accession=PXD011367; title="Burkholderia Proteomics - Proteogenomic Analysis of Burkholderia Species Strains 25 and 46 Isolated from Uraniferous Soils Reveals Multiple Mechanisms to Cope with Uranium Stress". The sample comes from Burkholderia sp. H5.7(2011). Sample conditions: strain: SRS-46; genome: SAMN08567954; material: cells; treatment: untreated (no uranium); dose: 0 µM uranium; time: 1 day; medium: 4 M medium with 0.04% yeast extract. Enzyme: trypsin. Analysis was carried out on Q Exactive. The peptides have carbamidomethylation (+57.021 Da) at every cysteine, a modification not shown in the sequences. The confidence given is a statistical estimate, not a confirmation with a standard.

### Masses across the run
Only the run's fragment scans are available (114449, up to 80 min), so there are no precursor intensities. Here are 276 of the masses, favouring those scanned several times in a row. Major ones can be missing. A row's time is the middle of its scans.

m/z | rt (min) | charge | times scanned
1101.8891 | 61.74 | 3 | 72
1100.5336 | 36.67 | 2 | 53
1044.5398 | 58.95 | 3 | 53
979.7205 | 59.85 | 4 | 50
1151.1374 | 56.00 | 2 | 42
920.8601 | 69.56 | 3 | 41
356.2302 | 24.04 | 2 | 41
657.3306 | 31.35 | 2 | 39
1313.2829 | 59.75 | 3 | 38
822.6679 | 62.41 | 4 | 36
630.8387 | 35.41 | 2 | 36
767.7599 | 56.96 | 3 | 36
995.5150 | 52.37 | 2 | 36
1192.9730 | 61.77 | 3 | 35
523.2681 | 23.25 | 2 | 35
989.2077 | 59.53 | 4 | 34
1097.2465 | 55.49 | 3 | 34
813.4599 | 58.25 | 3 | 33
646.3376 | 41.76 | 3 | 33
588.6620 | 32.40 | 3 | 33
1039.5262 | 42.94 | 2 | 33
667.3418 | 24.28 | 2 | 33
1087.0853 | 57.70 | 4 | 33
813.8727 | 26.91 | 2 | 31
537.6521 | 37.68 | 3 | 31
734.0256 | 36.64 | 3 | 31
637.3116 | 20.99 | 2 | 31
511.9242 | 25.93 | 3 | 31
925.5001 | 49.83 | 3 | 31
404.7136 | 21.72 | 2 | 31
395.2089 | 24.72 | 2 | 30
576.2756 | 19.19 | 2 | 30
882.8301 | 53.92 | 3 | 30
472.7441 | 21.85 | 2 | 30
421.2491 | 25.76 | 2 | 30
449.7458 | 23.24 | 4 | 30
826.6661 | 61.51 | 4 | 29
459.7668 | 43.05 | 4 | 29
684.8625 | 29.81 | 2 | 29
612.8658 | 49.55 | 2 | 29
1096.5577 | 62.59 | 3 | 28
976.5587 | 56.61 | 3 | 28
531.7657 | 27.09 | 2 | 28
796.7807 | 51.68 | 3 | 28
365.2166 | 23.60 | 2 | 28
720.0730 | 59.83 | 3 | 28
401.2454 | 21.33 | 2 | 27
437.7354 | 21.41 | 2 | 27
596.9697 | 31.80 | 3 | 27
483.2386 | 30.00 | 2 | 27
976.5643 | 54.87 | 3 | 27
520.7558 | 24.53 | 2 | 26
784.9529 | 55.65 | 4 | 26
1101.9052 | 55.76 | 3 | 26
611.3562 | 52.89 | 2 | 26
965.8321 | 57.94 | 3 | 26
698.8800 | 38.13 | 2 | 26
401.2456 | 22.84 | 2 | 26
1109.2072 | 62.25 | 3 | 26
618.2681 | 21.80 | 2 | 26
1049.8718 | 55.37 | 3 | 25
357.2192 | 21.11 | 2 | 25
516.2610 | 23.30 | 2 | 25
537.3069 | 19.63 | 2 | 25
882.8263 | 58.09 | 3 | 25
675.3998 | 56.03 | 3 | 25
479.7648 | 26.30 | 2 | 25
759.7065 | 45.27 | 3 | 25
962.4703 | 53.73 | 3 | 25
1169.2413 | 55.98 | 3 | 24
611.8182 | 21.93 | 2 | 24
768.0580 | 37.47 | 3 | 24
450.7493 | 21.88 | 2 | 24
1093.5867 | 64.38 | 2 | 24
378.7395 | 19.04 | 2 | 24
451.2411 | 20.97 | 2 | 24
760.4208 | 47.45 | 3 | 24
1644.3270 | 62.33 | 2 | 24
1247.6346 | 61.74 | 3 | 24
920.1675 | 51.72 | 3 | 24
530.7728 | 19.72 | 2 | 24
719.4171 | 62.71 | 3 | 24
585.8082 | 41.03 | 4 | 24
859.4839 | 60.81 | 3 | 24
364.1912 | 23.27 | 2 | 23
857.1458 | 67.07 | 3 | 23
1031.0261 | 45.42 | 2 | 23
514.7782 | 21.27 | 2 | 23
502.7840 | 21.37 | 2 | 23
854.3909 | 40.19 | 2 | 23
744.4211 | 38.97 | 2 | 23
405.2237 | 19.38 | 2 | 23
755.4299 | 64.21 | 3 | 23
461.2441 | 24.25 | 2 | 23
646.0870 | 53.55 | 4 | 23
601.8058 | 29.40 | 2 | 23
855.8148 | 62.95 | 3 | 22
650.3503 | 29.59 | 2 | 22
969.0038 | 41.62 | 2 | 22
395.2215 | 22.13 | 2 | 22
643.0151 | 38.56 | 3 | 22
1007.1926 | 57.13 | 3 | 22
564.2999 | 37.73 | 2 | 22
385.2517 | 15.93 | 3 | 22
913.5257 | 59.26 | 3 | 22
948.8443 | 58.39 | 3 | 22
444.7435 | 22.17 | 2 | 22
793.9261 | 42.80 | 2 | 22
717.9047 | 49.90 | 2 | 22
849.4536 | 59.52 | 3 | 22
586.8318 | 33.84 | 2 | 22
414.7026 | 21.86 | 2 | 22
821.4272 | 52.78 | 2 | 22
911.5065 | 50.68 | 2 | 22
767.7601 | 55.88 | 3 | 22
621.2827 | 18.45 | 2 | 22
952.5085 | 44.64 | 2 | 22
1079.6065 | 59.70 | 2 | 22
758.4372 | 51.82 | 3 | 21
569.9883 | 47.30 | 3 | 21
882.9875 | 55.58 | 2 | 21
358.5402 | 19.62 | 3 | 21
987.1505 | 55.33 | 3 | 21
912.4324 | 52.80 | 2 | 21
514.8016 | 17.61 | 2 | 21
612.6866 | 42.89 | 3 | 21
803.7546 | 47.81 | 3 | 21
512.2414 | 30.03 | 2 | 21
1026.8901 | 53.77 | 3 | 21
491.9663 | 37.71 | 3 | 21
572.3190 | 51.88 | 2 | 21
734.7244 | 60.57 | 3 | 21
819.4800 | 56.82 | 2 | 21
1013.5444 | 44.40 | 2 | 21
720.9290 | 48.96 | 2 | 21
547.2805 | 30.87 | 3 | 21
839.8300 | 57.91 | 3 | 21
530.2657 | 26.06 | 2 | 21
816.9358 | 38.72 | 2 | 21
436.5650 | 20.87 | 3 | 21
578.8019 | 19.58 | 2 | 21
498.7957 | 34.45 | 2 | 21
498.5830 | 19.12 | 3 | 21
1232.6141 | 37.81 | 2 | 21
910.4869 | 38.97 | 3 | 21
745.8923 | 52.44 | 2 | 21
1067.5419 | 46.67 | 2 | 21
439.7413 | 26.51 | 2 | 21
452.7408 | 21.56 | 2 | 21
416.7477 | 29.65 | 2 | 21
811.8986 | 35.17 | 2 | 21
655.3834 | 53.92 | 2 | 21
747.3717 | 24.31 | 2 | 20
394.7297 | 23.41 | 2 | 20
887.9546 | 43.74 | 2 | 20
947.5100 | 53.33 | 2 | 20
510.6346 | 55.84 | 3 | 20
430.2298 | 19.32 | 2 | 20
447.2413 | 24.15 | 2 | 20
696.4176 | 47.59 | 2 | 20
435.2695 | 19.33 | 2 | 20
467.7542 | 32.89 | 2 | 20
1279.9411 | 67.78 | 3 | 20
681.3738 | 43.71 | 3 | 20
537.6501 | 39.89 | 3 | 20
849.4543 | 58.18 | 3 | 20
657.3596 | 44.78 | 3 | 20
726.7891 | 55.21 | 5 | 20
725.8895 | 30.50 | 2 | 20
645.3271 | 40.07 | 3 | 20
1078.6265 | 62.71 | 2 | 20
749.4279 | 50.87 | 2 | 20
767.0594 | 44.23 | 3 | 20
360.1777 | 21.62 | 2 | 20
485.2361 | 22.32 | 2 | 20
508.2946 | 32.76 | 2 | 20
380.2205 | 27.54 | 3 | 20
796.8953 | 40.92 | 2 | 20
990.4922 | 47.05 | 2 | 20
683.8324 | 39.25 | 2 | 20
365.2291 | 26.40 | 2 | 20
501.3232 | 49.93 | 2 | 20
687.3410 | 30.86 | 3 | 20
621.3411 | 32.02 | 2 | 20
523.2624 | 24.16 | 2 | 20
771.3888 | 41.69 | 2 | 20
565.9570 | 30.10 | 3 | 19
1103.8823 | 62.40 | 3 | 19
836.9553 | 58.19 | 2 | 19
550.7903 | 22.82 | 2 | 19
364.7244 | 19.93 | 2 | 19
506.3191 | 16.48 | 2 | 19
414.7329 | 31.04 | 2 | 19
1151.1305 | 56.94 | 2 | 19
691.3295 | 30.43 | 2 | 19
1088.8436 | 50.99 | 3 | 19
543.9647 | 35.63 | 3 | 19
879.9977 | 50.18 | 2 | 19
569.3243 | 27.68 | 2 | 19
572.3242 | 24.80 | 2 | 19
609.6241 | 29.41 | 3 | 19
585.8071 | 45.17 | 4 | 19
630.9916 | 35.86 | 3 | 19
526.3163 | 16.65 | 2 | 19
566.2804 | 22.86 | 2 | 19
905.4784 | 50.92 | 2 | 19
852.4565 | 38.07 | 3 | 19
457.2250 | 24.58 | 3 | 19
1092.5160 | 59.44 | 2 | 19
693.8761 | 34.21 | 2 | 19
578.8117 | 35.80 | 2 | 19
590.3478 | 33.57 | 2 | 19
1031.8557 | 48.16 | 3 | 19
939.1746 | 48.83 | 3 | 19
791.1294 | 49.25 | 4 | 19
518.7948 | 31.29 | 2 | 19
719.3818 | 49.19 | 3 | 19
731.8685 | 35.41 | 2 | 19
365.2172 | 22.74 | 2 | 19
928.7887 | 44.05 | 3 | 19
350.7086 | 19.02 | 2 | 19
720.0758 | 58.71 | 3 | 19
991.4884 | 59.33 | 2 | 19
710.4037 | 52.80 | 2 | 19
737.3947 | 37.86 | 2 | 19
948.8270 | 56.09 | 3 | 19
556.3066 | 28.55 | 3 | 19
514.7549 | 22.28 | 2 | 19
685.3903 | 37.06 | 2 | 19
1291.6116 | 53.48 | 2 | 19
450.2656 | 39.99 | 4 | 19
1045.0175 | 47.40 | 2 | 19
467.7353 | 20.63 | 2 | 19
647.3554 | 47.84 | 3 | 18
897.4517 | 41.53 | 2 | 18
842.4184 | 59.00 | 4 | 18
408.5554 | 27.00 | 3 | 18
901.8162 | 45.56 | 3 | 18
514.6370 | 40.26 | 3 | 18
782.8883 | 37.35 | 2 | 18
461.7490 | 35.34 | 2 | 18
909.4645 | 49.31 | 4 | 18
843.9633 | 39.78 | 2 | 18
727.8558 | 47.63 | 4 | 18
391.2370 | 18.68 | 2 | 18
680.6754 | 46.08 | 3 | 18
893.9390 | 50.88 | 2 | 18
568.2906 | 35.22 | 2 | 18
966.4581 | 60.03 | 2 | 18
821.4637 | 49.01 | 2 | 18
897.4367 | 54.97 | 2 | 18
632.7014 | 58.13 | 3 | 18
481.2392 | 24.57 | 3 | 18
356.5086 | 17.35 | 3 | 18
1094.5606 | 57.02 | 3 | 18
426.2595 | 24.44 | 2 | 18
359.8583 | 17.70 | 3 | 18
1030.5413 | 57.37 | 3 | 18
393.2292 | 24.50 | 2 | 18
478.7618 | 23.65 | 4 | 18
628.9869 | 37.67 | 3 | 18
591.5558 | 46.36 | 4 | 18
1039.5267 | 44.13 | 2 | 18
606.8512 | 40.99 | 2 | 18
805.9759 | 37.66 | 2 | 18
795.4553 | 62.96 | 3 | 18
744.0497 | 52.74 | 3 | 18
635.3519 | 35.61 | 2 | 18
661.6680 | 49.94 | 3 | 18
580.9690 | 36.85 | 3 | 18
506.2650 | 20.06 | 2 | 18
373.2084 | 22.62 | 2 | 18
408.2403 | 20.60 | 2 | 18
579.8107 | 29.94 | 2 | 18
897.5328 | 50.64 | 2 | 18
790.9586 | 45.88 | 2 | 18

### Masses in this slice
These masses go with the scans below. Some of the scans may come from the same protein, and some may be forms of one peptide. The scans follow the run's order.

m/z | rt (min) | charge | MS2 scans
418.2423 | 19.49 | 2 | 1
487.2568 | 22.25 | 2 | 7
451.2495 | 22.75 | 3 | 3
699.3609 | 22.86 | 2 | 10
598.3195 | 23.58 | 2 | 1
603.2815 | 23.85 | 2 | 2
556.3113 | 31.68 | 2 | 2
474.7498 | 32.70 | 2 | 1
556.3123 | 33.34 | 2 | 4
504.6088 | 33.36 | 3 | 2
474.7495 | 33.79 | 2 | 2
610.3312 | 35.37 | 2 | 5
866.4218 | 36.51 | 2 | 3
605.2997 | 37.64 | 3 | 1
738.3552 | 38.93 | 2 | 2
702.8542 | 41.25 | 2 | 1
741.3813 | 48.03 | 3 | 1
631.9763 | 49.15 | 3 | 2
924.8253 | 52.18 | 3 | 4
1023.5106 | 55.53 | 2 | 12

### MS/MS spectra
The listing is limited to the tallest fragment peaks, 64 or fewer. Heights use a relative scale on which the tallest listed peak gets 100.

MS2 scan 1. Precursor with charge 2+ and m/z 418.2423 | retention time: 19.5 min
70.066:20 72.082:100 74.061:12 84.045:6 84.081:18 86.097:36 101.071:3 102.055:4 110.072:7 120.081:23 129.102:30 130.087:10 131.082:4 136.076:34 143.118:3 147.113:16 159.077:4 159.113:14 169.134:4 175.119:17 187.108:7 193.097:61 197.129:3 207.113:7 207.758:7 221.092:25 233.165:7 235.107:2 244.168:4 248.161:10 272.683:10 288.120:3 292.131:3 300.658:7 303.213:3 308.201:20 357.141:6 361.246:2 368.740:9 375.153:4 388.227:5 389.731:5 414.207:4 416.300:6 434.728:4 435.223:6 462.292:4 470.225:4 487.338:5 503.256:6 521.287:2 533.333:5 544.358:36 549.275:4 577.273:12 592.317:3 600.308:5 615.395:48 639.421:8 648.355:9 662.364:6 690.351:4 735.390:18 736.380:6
Candidate sequences:
1) GYAGALKR, probability 99%
Source protein: Valine--tRNA ligase (valS, A0A103UAN1, Burkholderia cepacia)
Fragment assignments: 193.097 = a2 | 615.395 = y6 | 86.097 = immonium L/I | 544.358 = y5 | 136.076 = immonium Y | 221.092 = b2 | 308.201 = y6^2 | 84.081 = immonium K-NH3 | 175.119 = y1 | 272.683 = y5^2 | 207.113 = int(YA-CO) | 416.300 = y3 | 389.731 = y7^2 | 487.338 = y4 | 244.168 = y4^2 | 292.131 = b3 | 303.213 = y2 | 235.107 = int(YA)

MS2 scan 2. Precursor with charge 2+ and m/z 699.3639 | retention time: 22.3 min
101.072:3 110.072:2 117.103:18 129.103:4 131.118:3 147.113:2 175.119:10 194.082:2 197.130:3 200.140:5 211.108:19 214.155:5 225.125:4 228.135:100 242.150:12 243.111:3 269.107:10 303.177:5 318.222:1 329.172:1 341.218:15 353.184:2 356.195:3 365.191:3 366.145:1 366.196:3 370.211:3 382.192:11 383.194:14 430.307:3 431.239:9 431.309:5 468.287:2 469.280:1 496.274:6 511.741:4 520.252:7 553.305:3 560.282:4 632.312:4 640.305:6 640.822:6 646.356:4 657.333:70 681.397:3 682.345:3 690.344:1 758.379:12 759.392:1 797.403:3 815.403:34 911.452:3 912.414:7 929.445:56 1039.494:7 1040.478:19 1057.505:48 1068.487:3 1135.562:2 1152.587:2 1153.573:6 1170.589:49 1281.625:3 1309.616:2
Candidate sequences:
1) VQIQNGTPEQQR, probability 99%
Source protein: Valine--tRNA ligase (valS, A0A103UAN1, Burkholderia cepacia)
Fragment assignments: 228.135 = b2 | 657.333 = y5 | 929.445 = y8 | 1170.589 = y10 | 1057.505 = y9 | 815.403 = y7 | 211.108 = b2-NH3 | 1040.478 = y9-NH3 | 341.218 = b3 | 242.150 = int(QI) | 758.379 = y6 | 175.119 = y1 | 431.239 = y3 | 912.414 = y8-NH3 | 520.252 = y9-H2O^2 | 1039.494 = y9-H2O | 640.305 = y5-NH3 | 640.822 = y11-H2O^2 | 1153.573 = y10-NH3 | 214.155 = int(QI-CO) | 200.140 = a2 | 303.177 = y2 | 560.282 = y4 | 101.072 = immonium Q | 370.211 = int(QIQ) | 243.111 = int(QN) | 356.195 = int(IQN) | 1281.625 = y11-NH3 | 1152.587 = y10-H2O | 469.280 = b4

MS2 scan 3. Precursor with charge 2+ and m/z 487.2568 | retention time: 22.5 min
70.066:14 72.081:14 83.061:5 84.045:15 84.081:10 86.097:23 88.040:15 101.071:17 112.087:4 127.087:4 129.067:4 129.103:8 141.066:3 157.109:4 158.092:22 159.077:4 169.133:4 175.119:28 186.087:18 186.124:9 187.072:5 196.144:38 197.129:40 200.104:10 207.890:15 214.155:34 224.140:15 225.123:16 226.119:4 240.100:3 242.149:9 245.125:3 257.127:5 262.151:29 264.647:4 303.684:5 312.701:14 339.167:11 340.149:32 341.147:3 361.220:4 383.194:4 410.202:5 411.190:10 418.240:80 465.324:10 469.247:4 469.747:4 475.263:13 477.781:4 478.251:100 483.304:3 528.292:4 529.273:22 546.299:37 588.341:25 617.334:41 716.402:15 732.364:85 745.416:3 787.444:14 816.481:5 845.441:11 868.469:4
Candidate sequences:
1) QLDAQGVSR, probability 99%
Source protein: Valine--tRNA ligase (valS, A0A103UAN1, Burkholderia cepacia)
Fragment assignments: 478.251 = p-H2O^2 | 732.364 = y7 | 418.240 = y4 | 617.334 = y6 | 546.299 = y5 | 214.155 = a2 | 340.149 = b3-NH3 | 262.151 = y2 | 175.119 = y1 | 86.097 = immonium L/I | 158.092 = y1-NH3 | 529.273 = y5-NH3 | 186.087 = int(QG) | 101.071 = a1 | 225.123 = b2-NH3 | 88.040 = immonium D | 224.140 = b2-H2O | 84.045 = immonium Q-NH3 | 72.081 = immonium V | 845.441 = y8 | 339.167 = b3-H2O | 200.104 = int(AQ) | 411.190 = b4-NH3 | 242.149 = b2 | 410.202 = b4-H2O | 257.127 = int(AQG) | 187.072 = int(DA) | 112.087 = immonium R-NH3 | 361.220 = y3 | 159.077 = int(DA-CO) | 264.647 = y5-H2O^2 | 528.292 = y5-H2O | 157.109 = y1-H2O | 245.125 = y2-NH3

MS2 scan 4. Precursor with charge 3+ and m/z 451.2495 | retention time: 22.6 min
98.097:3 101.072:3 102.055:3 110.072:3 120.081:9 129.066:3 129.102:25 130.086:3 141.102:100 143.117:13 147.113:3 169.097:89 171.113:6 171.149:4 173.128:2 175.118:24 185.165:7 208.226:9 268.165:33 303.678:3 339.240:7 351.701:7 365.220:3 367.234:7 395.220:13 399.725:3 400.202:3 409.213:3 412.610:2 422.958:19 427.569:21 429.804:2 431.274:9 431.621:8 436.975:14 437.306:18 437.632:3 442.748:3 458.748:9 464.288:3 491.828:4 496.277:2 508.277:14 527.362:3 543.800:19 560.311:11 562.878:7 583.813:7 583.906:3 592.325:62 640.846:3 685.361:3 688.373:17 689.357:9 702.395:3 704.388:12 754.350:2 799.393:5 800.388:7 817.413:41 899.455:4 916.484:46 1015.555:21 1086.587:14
Candidate sequences:
1) APPAVVEQEQKR, probability 99%
Source protein: Valine--tRNA ligase (valS, A0A103UAN1, Burkholderia cepacia)
Fragment assignments: 141.102 = a2 | 169.097 = b2 | 592.325 = y10^2 | 916.484 = y7 | 817.413 = y6 | 268.165 = int(PAV) | 175.118 = y1 | 427.569 = y11^3 | 1015.555 = y8 | 543.800 = y9^2 | 688.373 = y5 | 508.277 = y8^2 | 1086.587 = y9 | 395.220 = y10^3 | 143.117 = int(AV-CO) | 560.311 = y4 | 458.748 = y7^2 | 431.274 = y3 | 367.234 = int(PAVV) | 800.388 = y6-NH3 | 583.813 = y10-NH3^2 | 171.113 = int(AV) | 799.393 = y6-H2O | 899.455 = y7-NH3 | 640.846 = y11^2 | 365.220 = int(PPAV) | 464.288 = int(PPAVV) | 101.072 = immonium Q | 400.202 = y6-H2O^2 | 409.213 = y6^2 | 102.055 = immonium E | 496.277 = int(PAVVE)

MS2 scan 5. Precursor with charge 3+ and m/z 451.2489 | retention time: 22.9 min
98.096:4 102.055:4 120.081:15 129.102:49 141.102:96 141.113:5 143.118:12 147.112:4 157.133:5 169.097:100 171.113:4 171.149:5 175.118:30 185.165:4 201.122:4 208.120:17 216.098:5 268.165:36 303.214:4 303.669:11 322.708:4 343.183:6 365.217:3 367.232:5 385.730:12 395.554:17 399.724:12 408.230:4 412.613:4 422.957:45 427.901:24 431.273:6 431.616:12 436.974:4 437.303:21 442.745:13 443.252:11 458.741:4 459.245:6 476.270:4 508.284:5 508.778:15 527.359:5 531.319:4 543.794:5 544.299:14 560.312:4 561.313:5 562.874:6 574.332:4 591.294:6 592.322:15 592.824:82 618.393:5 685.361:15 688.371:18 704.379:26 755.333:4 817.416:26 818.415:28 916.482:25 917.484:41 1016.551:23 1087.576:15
The same precursor as scan 4 and at about the same time. The peaks in common include that scan's y4, y5, y6, y7, y7^2, y8^2, y9^2 and y10^2.
Candidate sequences:
1) APPAVVEQEQKR, probability 99%
Source protein: Valine--tRNA ligase (valS, A0A103UAN1, Burkholderia cepacia)
Fragment assignments: 169.097 = b2 | 141.102 = a2 | 268.165 = int(PAV) | 175.118 = y1 | 817.416 = y6 | 916.482 = y7 | 688.371 = y5 | 592.322 = y10^2 | 431.273 = y3 | 543.794 = y9^2 | 367.232 = int(PAVV) | 508.284 = y8^2 | 102.055 = immonium E | 303.214 = y2 | 458.741 = y7^2 | 560.312 = y4 | 365.217 = int(PPAV)

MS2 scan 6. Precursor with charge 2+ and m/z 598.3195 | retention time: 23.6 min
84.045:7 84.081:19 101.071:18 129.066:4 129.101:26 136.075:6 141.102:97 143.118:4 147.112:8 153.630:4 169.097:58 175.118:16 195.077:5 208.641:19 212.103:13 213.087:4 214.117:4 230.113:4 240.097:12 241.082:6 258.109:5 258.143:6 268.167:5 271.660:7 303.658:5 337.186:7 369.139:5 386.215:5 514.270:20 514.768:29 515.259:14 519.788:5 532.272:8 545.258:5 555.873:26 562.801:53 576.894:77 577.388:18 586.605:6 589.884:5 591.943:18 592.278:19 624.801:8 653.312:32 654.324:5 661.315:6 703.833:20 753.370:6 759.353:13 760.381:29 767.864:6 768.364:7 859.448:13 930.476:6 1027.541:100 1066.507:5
Against scan 5, this peptide measures about 156.10 Da lighter. Shared peaks include scan 5's b2. Moved by the same mass, divided by the ion's charge: that scan's y2 to 147.112 (y1 here), y5 to 532.272 (y4 here), y6 to 661.315 (y5 here), y7 to 760.381 (y6 here), y10^2 to 514.270 (y9^2 here).
Candidate sequences:
1) APPAVVEQEQK, probability 99%
Source protein: Valine--tRNA ligase (valS, A0A103UAN1, Burkholderia cepacia)
Fragment assignments: 1027.541 = y9 | 141.102 = a2 | 169.097 = b2 | 562.801 = y10^2 | 760.381 = y6 | 129.101 = y1-H2O | 514.270 = y9^2 | 84.081 = immonium K-NH3 | 101.071 = immonium Q | 859.448 = y7 | 240.097 = int(EQ-H2O) | 147.112 = y1 | 532.272 = y4 | 84.045 = immonium E-H2O | 337.186 = b4 | 930.476 = y8 | 258.143 = y2-NH3 | 661.315 = y5 | 258.109 = int(EQ) | 268.167 = int(PAV) | 230.113 = int(EQ-CO)

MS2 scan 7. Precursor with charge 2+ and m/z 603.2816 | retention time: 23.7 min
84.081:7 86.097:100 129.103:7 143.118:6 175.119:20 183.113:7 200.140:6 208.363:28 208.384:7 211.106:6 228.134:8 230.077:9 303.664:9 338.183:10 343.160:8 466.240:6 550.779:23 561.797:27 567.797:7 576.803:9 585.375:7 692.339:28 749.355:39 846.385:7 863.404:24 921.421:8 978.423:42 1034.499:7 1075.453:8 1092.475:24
Candidate sequences:
1) INDNGPEQYR, probability 99%
Source protein: Valine--tRNA ligase (valS, A0A103UAN1, Burkholderia cepacia)
Fragment assignments: 86.097 = immonium L/I | 978.423 = y8 | 749.355 = y6 | 692.339 = y5 | 863.404 = y7 | 1092.475 = y9 | 175.119 = y1 | 338.183 = y2 | 230.077 = int(ND) | 343.160 = b3 | 228.134 = b2 | 1075.453 = y9-NH3 | 846.385 = y7-NH3 | 211.106 = b2-NH3 | 466.240 = y3 | 200.140 = a2

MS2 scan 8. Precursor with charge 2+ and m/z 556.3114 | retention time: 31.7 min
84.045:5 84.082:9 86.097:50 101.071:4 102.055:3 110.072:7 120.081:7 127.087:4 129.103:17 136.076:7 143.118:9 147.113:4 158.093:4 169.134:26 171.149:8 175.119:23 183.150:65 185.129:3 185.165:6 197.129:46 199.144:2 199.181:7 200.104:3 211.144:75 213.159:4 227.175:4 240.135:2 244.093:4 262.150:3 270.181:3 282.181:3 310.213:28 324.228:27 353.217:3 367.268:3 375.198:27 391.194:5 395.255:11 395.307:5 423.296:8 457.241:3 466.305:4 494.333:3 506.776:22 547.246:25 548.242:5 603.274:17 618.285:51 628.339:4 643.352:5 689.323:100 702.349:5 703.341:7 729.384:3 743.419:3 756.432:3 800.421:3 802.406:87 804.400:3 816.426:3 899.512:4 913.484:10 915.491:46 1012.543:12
Candidate sequences:
1) VPLLAAGDAER, probability 99%
Source protein: Valine--tRNA ligase (valS, A0A103UAN1, Burkholderia cepacia)
Fragment assignments: 689.323 = y7 | 802.406 = y8 | 211.144 = int(PL) | 183.150 = int(PL-CO) | 618.285 = y6 | 86.097 = immonium L/I | 915.491 = y9 | 197.129 = b2 | 310.213 = b3 | 375.198 = y3 | 324.228 = int(PLL) | 169.134 = a2 | 547.246 = y5 | 175.119 = y1 | 506.776 = y10^2 | 1012.543 = y10 | 423.296 = b4 | 199.181 = int(LL-CO) | 84.045 = immonium E-H2O | 244.093 = int(AGD) | 227.175 = int(LL) | 466.305 = int(PLLAA) | 158.093 = y1-NH3 | 494.333 = b5 | 200.104 = int(AAG) | 185.129 = int(LA) | 102.055 = immonium E

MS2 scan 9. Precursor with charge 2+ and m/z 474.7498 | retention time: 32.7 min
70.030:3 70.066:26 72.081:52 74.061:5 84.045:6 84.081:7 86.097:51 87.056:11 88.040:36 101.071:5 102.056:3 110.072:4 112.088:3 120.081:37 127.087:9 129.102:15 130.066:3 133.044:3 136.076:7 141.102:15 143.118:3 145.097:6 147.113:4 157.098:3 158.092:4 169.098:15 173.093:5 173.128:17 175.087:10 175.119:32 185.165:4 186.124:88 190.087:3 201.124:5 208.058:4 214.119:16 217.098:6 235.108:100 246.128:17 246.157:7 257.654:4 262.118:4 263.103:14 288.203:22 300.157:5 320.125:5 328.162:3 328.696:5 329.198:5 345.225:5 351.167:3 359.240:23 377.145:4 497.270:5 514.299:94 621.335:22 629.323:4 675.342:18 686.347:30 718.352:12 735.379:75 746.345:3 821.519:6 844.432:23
Candidate sequences:
1) NVNFDLAR, probability 95%
Source protein: Valine--tRNA ligase (valS, A0A103UAN1, Burkholderia cepacia)
Fragment assignments: 235.108 = int(FD-CO) | 186.124 = a2 | 735.379 = y6 | 72.081 = immonium V | 86.097 = immonium L/I | 120.081 = immonium F | 88.040 = immonium D | 175.119 = y1 | 359.240 = y3 | 621.335 = y5 | 214.119 = b2 | 263.103 = int(FD) | 718.352 = y6-NH3 | 87.056 = a1 | 246.157 = y2 | 300.157 = int(DLA) | 158.092 = y1-NH3 | 262.118 = int(NF) | 377.145 = int(NFD) | 112.088 = immonium R-NH3 | 328.162 = b3

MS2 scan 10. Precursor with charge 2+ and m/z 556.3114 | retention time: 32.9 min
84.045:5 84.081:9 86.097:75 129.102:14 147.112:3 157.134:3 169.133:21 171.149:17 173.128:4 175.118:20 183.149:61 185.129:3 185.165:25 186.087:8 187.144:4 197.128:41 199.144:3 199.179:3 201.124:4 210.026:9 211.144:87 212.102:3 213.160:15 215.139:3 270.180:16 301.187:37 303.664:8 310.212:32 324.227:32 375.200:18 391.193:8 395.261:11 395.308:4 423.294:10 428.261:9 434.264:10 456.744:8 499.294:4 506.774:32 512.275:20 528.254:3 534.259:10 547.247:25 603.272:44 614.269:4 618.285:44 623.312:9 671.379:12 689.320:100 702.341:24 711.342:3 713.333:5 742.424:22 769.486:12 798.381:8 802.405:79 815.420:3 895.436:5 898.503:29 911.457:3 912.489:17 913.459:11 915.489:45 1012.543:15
The same precursor as scan 8. Recurring here: scan 8's y3, y5, y6, y7, y8, y9, y10 and y10^2.
Candidate sequences:
1) VPLLAAGDAER, probability 99%
Source protein: Valine--tRNA ligase (valS, A0A103UAN1, Burkholderia cepacia)
Fragment assignments: 689.320 = y7 | 211.144 = int(PL) | 802.405 = y8 | 86.097 = immonium L/I | 183.149 = int(PL-CO) | 915.489 = y9 | 618.285 = y6 | 197.128 = b2 | 324.227 = int(PLL) | 310.212 = b3 | 506.774 = y10^2 | 547.247 = y5 | 169.133 = a2 | 175.118 = y1 | 375.200 = y3 | 1012.543 = y10 | 423.294 = b4 | 84.045 = immonium E-H2O | 157.134 = int(LA-CO) | 185.129 = int(LA)
Apparently also in the isolation window: VVPIVPDESR [z=2] - 199.144 = b2 | 391.193 = y3 | 603.272 = y5 | 702.341 = y6 | 815.420 = y7

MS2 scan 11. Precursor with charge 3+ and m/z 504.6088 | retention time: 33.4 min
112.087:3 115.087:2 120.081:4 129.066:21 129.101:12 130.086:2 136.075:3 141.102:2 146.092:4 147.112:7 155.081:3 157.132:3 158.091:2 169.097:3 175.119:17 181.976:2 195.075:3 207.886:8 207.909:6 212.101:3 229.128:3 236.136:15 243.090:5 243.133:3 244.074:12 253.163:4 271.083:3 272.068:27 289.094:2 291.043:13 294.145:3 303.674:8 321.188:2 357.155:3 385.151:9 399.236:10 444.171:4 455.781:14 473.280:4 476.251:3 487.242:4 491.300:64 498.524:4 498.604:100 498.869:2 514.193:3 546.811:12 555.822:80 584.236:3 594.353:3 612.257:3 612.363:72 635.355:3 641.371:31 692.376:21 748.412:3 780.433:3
Candidate sequences:
1) QCLEAIRPAGGLAR, probability 99%
Source protein: a variant or close relative of diguanylate cyclase (WJ68_00785, A0ABD4E8H6, Burkholderia ubonensis)
Fragment assignments: 498.604 = p-H2O^3 | 555.822 = y11^2 | 612.363 = y12^2 | 491.300 = y10^2 | 641.371 = y7 | 272.068 = b2-NH3 | 692.376 = y13^2 | 129.066 = int(AG) | 175.119 = y1 | 455.781 = y9^2 | 546.811 = y11-H2O^2 | 399.236 = y8^2 | 385.151 = b3-NH3 | 473.280 = y5 | 514.193 = b4-NH3 | 271.083 = b2-H2O | 780.433 = y8-NH3 | 169.097 = int(PA) | 112.087 = immonium R-NH3 | 243.133 = int(LE) | 229.128 = y2-NH3 | 321.188 = y7^2 | 289.094 = b2 | 158.091 = y1-NH3 | 141.102 = int(PA-CO)

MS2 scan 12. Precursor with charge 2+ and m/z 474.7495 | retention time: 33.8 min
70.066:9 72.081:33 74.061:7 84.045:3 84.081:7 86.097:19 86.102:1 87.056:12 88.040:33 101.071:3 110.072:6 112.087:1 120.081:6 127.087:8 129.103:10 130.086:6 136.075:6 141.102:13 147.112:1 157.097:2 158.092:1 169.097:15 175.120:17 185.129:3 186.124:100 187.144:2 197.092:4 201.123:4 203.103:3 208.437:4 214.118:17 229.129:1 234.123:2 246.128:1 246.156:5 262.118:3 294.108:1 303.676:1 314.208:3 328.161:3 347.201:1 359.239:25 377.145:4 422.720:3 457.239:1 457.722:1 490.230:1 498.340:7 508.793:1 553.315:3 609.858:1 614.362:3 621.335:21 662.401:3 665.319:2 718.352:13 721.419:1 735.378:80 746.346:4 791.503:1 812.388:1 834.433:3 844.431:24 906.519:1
The same precursor as scan 9. The peaks in common include scan 9's b2, b3, y1, y2, y3, y5 and y6.
Candidate sequences:
1) NVNFDLAR, probability 99%
Source protein: Valine--tRNA ligase (valS, A0A103UAN1, Burkholderia cepacia)
Fragment assignments: 186.124 = a2 | 735.378 = y6 | 72.081 = immonium V | 88.040 = immonium D | 359.239 = y3 | 621.335 = y5 | 86.097 = immonium L/I | 214.118 = b2 | 175.120 = y1 | 718.352 = y6-NH3 | 87.056 = a1 | 120.081 = immonium F | 246.156 = y2 | 377.145 = int(NFD) | 197.092 = b2-NH3 | 262.118 = int(NF) | 328.161 = b3 | 185.129 = int(LA) | 234.123 = int(NF-CO) | 229.129 = y2-NH3 | 112.087 = immonium R-NH3 | 490.230 = int(NFDL) | 158.092 = y1-NH3 | 457.239 = y4-NH3

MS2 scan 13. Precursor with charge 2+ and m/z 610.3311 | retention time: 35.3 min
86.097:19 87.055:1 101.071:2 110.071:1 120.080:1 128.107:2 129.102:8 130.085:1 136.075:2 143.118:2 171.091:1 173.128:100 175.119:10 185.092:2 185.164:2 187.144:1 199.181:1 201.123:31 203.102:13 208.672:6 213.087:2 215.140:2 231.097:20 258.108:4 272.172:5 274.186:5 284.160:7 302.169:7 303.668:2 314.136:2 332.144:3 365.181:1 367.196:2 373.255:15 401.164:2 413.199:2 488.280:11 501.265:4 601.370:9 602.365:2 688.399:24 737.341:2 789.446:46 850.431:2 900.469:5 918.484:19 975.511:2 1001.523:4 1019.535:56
Candidate sequences:
1) SITETSLDVVR, probability 99%
Source protein: Valine--tRNA ligase (valS, A0A103UAN1, Burkholderia cepacia)
Fragment assignments: 173.128 = a2 | 1019.535 = y9 | 789.446 = y7 | 201.123 = b2 | 688.399 = y6 | 231.097 = int(TE) | 86.097 = immonium L/I | 918.484 = y8 | 373.255 = y3 | 203.102 = int(TE-CO) | 488.280 = y4 | 175.119 = y1 | 601.370 = y5 | 302.169 = b3 | 284.160 = b3-H2O | 274.186 = y2 | 900.469 = y8-H2O | 501.265 = y9-H2O^2 | 1001.523 = y9-H2O | 332.144 = int(TET) | 213.087 = int(TE-H2O) | 314.136 = int(TET-H2O) | 413.199 = b4-H2O | 215.140 = int(IT) | 187.144 = int(IT-CO)

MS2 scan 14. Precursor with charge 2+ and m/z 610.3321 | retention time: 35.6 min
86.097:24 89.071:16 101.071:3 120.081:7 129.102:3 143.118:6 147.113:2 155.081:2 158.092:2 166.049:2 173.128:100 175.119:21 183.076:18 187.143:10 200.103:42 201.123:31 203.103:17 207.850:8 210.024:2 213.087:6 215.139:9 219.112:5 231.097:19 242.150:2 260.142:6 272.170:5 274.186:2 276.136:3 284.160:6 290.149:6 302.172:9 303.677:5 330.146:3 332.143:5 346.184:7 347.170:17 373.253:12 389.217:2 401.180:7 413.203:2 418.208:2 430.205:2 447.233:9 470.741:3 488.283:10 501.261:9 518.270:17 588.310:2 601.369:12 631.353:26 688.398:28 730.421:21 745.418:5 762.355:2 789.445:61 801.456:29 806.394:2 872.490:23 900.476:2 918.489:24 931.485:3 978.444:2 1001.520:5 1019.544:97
The same precursor as scan 13 and at about the same time. Shared peaks include that scan's y2, y3, y4, y5, y6, y7, y8 and y9.
Candidate sequences:
1) SITETSLDVVR, probability 99%
Source protein: Valine--tRNA ligase (valS, A0A103UAN1, Burkholderia cepacia)
Fragment assignments: 173.128 = a2 | 1019.544 = y9 | 789.445 = y7 | 201.123 = b2 | 688.398 = y6 | 86.097 = immonium L/I | 918.489 = y8 | 175.119 = y1 | 231.097 = int(TE) | 203.103 = int(TE-CO) | 601.369 = y5 | 373.253 = y3 | 488.283 = y4 | 187.143 = int(IT-CO) | 215.139 = int(IT) | 302.172 = b3 | 501.261 = y9-H2O^2 | 284.160 = b3-H2O | 213.087 = int(TE-H2O) | 1001.520 = y9-H2O | 332.143 = int(TET) | 900.476 = y8-H2O | 274.186 = y2 | 158.092 = y1-NH3 | 413.203 = b4-H2O

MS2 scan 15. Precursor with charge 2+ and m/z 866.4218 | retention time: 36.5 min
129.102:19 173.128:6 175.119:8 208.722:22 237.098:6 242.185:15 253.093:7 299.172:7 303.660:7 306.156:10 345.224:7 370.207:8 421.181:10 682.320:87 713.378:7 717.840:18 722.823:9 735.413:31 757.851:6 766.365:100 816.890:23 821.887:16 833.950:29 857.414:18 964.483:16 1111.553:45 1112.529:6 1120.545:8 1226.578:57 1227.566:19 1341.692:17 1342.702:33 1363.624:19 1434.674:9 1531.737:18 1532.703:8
Candidate sequences:
1) VTPAHDFNDYQVGLR, probability 99%
Source protein: Valine--tRNA ligase (valS, A0A103UAN1, Burkholderia cepacia)
Fragment assignments: 766.365 = y13^2 | 682.320 = y11^2 | 1226.578 = y10 | 1111.553 = y9 | 735.413 = y6 | 816.890 = y14^2 | 1531.737 = y13 | 857.414 = p-H2O^2 | 717.840 = y12^2 | 964.483 = y8 | 421.181 = int(PAHD) | 306.156 = int(PAH) | 1434.674 = y12 | 722.823 = b13^2 | 175.119 = y1 | 345.224 = y3 | 253.093 = int(HD) | 173.128 = a2 | 757.851 = y13-NH3^2

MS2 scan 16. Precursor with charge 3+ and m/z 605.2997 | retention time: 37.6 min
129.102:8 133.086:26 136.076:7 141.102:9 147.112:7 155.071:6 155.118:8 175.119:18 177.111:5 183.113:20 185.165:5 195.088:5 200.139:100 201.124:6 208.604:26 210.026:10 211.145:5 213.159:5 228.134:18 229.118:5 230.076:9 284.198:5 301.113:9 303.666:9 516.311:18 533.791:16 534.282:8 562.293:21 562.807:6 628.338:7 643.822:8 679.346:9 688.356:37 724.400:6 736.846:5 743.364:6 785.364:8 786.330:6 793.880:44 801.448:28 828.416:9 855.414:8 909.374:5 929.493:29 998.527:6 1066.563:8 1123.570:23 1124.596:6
Candidate sequences:
1) NINDAYGHQIGDEVLR, probability 99%
Source protein: diguanylate cyclase (WJ68_00785, A0ABD4E8H6, Burkholderia ubonensis)
Fragment assignments: 200.139 = a2 | 793.880 = y14^2 | 688.356 = y6 | 929.493 = y8 | 801.448 = y7 | 1123.570 = y10 | 562.293 = y10^2 | 228.134 = b2 | 175.119 = y1 | 516.311 = y4 | 533.791 = y9^2 | 301.113 = int(NDA) | 230.076 = int(ND) | 679.346 = y12^2 | 643.822 = y11^2 | 785.364 = y14-NH3^2 | 1066.563 = y9 | 136.076 = immonium Y | 201.124 = int(EV-CO) | 213.159 = int(VL) | 185.165 = int(VL-CO) | 736.846 = y13^2 | 195.088 = int(GH) | 229.118 = int(EV)

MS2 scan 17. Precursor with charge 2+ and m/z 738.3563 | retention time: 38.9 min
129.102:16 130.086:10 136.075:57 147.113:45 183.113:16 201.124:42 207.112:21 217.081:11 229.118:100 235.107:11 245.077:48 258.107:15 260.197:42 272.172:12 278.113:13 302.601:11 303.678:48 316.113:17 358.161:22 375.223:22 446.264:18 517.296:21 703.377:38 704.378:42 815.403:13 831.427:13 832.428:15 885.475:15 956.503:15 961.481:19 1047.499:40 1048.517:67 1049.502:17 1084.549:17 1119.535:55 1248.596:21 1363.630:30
Candidate sequences:
1) IDEASEQWAADLK, probability 99%
Source protein: Valine--tRNA ligase (valS, A0A103UAN1, Burkholderia cepacia)
Fragment assignments: 229.118 = b2 | 245.077 = int(DE) | 147.113 = y1 | 260.197 = y2 | 201.124 = a2 | 1047.499 = y9 | 703.377 = y6 | 375.223 = y3 | 358.161 = b3 | 517.296 = y5 | 446.264 = y4 | 316.113 = int(DEA) | 129.102 = y1-H2O | 258.107 = int(EQ) | 831.427 = y7 | 217.081 = int(SE) | 130.086 = y1-NH3

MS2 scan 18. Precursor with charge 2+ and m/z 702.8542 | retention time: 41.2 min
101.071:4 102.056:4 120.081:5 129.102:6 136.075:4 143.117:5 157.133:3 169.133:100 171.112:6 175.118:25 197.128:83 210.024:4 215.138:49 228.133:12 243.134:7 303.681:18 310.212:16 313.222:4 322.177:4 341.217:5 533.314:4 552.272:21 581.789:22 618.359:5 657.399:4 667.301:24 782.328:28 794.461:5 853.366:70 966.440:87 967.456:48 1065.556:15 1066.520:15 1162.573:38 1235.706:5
Candidate sequences:
1) EIPVIADDYVDR, probability 99%
Source protein: Valine--tRNA ligase (valS, A0A103UAN1, Burkholderia cepacia)
Fragment assignments: 169.133 = int(PV-CO) | 966.440 = y8 | 197.128 = int(PV) | 853.366 = y7 | 215.138 = a2 | 1162.573 = y10 | 782.328 = y6 | 175.118 = y1 | 667.301 = y5 | 581.789 = y10^2 | 552.272 = y4 | 310.212 = int(IPV) | 243.134 = b2 | 136.075 = immonium Y | 102.056 = a1 | 322.177 = b3-H2O

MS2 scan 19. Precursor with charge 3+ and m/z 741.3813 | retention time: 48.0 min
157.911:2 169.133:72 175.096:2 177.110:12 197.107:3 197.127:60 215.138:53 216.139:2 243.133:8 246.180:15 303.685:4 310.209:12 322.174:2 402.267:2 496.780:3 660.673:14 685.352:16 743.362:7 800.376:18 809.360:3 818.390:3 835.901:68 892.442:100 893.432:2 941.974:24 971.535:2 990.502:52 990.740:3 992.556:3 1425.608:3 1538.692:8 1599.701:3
Compared with scan 18, the neutral mass is about 817.43 Da heavier. Shared peaks include scan 18's b2. Moved by the same mass, divided by the ion's charge: that scan's y1 to 992.556 (y9 here), y10^2 to 990.502 (y18^2 here).
Candidate sequences:
1) EIPVIADDYVDREFGTGVVK, probability 90%
Source protein: Valine--tRNA ligase (valS, A0A103UAN1, Burkholderia cepacia)
Fragment assignments: 892.442 = y16^2 | 169.133 = int(PV-CO) | 835.901 = y15^2 | 197.127 = int(PV) | 215.138 = a2 | 990.502 = y18^2 | 941.974 = y17^2 | 800.376 = y14^2 | 685.352 = y12^2 | 246.180 = y2 | 660.673 = y18^3 | 310.209 = int(IPV) | 243.133 = b2 | 496.780 = y9^2 | 992.556 = y9 | 322.174 = b3-H2O | 216.139 = a2 13C | 402.267 = y4

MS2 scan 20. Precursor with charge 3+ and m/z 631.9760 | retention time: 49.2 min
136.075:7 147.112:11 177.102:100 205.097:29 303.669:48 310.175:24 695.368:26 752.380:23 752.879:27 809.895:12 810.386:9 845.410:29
Candidate sequences:
1) GFADYRFDNIANSIYK, probability 90%
Source protein: a variant or close relative of Valine--tRNA ligase (valS, A0A103UAN1, Burkholderia cepacia)
Fragment assignments: 177.102 = a2 | 205.097 = b2 | 845.410 = y14^2 | 752.879 = y12^2 13C | 695.368 = y6 | 310.175 = y2 | 752.380 = y12^2 | 809.895 = y13^2 | 147.112 = y1 | 136.075 = immonium Y

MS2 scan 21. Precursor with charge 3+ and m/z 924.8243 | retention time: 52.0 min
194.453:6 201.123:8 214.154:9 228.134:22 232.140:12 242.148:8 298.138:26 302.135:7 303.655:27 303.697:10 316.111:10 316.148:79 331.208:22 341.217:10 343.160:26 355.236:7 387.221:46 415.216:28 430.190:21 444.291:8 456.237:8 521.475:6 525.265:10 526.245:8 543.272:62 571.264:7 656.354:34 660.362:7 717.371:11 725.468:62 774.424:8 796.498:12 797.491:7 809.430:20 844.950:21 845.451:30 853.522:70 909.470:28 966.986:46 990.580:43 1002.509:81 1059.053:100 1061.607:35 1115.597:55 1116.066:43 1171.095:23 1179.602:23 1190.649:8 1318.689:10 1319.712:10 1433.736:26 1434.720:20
Candidate sequences:
1) LSDVQILADEAALDKEAHGAPIAIVGR, probability 90%
Source protein: a variant or close relative of Valine--tRNA ligase (valS, A0A103UAN1, Burkholderia cepacia)
Fragment assignments: 1059.053 = y21^2 | 1002.509 = y20^2 | 316.148 = b3 | 853.522 = y9 | 725.468 = y7 | 543.272 = b5 | 1115.597 = y22^2 | 966.986 = y19^2 | 387.221 = a4 | 990.580 = y10 | 1061.607 = y11 | 656.354 = b6 | 415.216 = b4 | 298.138 = b3-H2O | 343.160 = int(DVQ) | 228.134 = int(VQ) | 331.208 = y3 | 430.190 = int(SDVQ) | 232.140 = y2 | 796.498 = y8 | 525.265 = b5-H2O | 341.217 = int(VQI) | 316.111 = int(ADE) | 214.154 = int(QI-CO) | 1190.649 = y12 | 444.291 = y4 | 526.245 = b5-NH3 | 201.123 = b2 | 242.148 = int(QI) | 302.135 = int(SDV)

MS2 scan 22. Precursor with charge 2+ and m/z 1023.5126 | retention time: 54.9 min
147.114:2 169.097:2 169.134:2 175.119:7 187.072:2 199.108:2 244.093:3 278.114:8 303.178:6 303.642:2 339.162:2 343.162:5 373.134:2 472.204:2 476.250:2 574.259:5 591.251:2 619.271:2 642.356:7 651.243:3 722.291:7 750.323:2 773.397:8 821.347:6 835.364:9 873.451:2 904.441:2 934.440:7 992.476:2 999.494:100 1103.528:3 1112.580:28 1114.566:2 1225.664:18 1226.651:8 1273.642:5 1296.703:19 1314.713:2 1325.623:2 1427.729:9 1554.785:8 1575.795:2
Candidate sequences:
1) VGGEEFMALLPEMPLEGAR, probability 99%
Source protein: diguanylate cyclase (WJ68_00785, A0ABD4E8H6, Burkholderia ubonensis)
Fragment assignments: 999.494 = y9 | 1112.580 = y10 | 1296.703 = y12 | 1225.664 = y11 | 1427.729 = y13 | 773.397 = y7 | 642.356 = y6 | 175.119 = y1 | 934.440 = b9 | 821.347 = b8 | 303.178 = y3 | 343.162 = b4 | 244.093 = int(GGE) | 472.204 = b5 | 373.134 = int(GGEE) | 619.271 = b6 | 187.072 = int(GE)

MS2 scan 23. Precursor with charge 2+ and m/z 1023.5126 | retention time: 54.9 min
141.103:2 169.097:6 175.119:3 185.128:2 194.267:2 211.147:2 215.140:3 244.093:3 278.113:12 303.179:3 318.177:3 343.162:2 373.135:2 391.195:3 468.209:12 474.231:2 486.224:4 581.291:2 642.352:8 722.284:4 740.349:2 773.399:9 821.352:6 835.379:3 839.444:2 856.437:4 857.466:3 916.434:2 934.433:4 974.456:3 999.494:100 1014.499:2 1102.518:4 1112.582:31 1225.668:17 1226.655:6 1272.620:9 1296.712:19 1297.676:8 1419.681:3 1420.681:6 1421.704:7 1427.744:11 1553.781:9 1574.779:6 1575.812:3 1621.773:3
Same precursor as scan 22 and at about the same time. Recurring here: that scan's y3, y6, y7, y9, y10, y11, y12 and y13.
Candidate sequences:
1) VGGEEFMALLPEMPLEGAR, probability 99%
Source protein: diguanylate cyclase (WJ68_00785, A0ABD4E8H6, Burkholderia ubonensis)
Fragment assignments: 999.494 = y9 | 1112.582 = y10 | 1296.712 = y12 | 1225.668 = y11 | 1427.744 = y13 | 773.399 = y7 | 642.352 = y6 | 821.352 = b8 | 934.433 = b9 | 175.119 = y1 | 303.179 = y3 | 244.093 = int(GGE) | 373.135 = int(GGEE) | 1014.499 = p-H2O^2 | 343.162 = b4 | 916.434 = b9-H2O | 185.128 = int(AL)

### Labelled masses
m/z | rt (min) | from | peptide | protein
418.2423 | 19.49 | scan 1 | GYAGALKR | valS
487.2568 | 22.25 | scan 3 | QLDAQGVSR | valS
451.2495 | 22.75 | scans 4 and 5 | APPAVVEQEQKR | valS
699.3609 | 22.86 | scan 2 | VQIQNGTPEQQR | valS
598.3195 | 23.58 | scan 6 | APPAVVEQEQK | valS
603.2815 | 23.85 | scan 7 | INDNGPEQYR | valS
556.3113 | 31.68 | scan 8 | VPLLAAGDAER | valS
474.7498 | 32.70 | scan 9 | NVNFDLAR | valS
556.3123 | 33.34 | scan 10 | VPLLAAGDAER | valS
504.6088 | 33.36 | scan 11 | QCLEAIRPAGGLAR | a variant or close relative of diguanylate cyclase (A0ABD4E8H6)
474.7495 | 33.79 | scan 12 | NVNFDLAR | valS
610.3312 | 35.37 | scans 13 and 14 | SITETSLDVVR | valS
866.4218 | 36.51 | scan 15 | VTPAHDFNDYQVGLR | valS
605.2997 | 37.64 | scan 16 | NINDAYGHQIGDEVLR | diguanylate cyclase (A0ABD4E8H6)
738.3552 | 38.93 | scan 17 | IDEASEQWAADLK | valS
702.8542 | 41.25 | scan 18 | EIPVIADDYVDR | valS
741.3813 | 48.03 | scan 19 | EIPVIADDYVDREFGTGVVK | valS
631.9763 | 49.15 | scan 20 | GFADYRFDNIANSIYK | a variant or close relative of valS
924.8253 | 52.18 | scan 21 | LSDVQILADEAALDKEAHGAPIAIVGR | a variant or close relative of valS
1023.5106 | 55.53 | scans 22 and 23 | VGGEEFMALLPEMPLEGAR | diguanylate cyclase (A0ABD4E8H6)

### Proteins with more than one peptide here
- Scans 1, 2, 3, 4, 5, 6, 7, 8, 9, 10, 12, 13, 14, 15, 17, 18, 19, 20 and 21: 15 peptides of Valine--tRNA ligase (valS, A0A103UAN1, Burkholderia cepacia) or of its close relatives.
- Scans 11, 16, 22 and 23: 3 peptides of diguanylate cyclase (WJ68_00785, A0ABD4E8H6, Burkholderia ubonensis) or of its close relatives.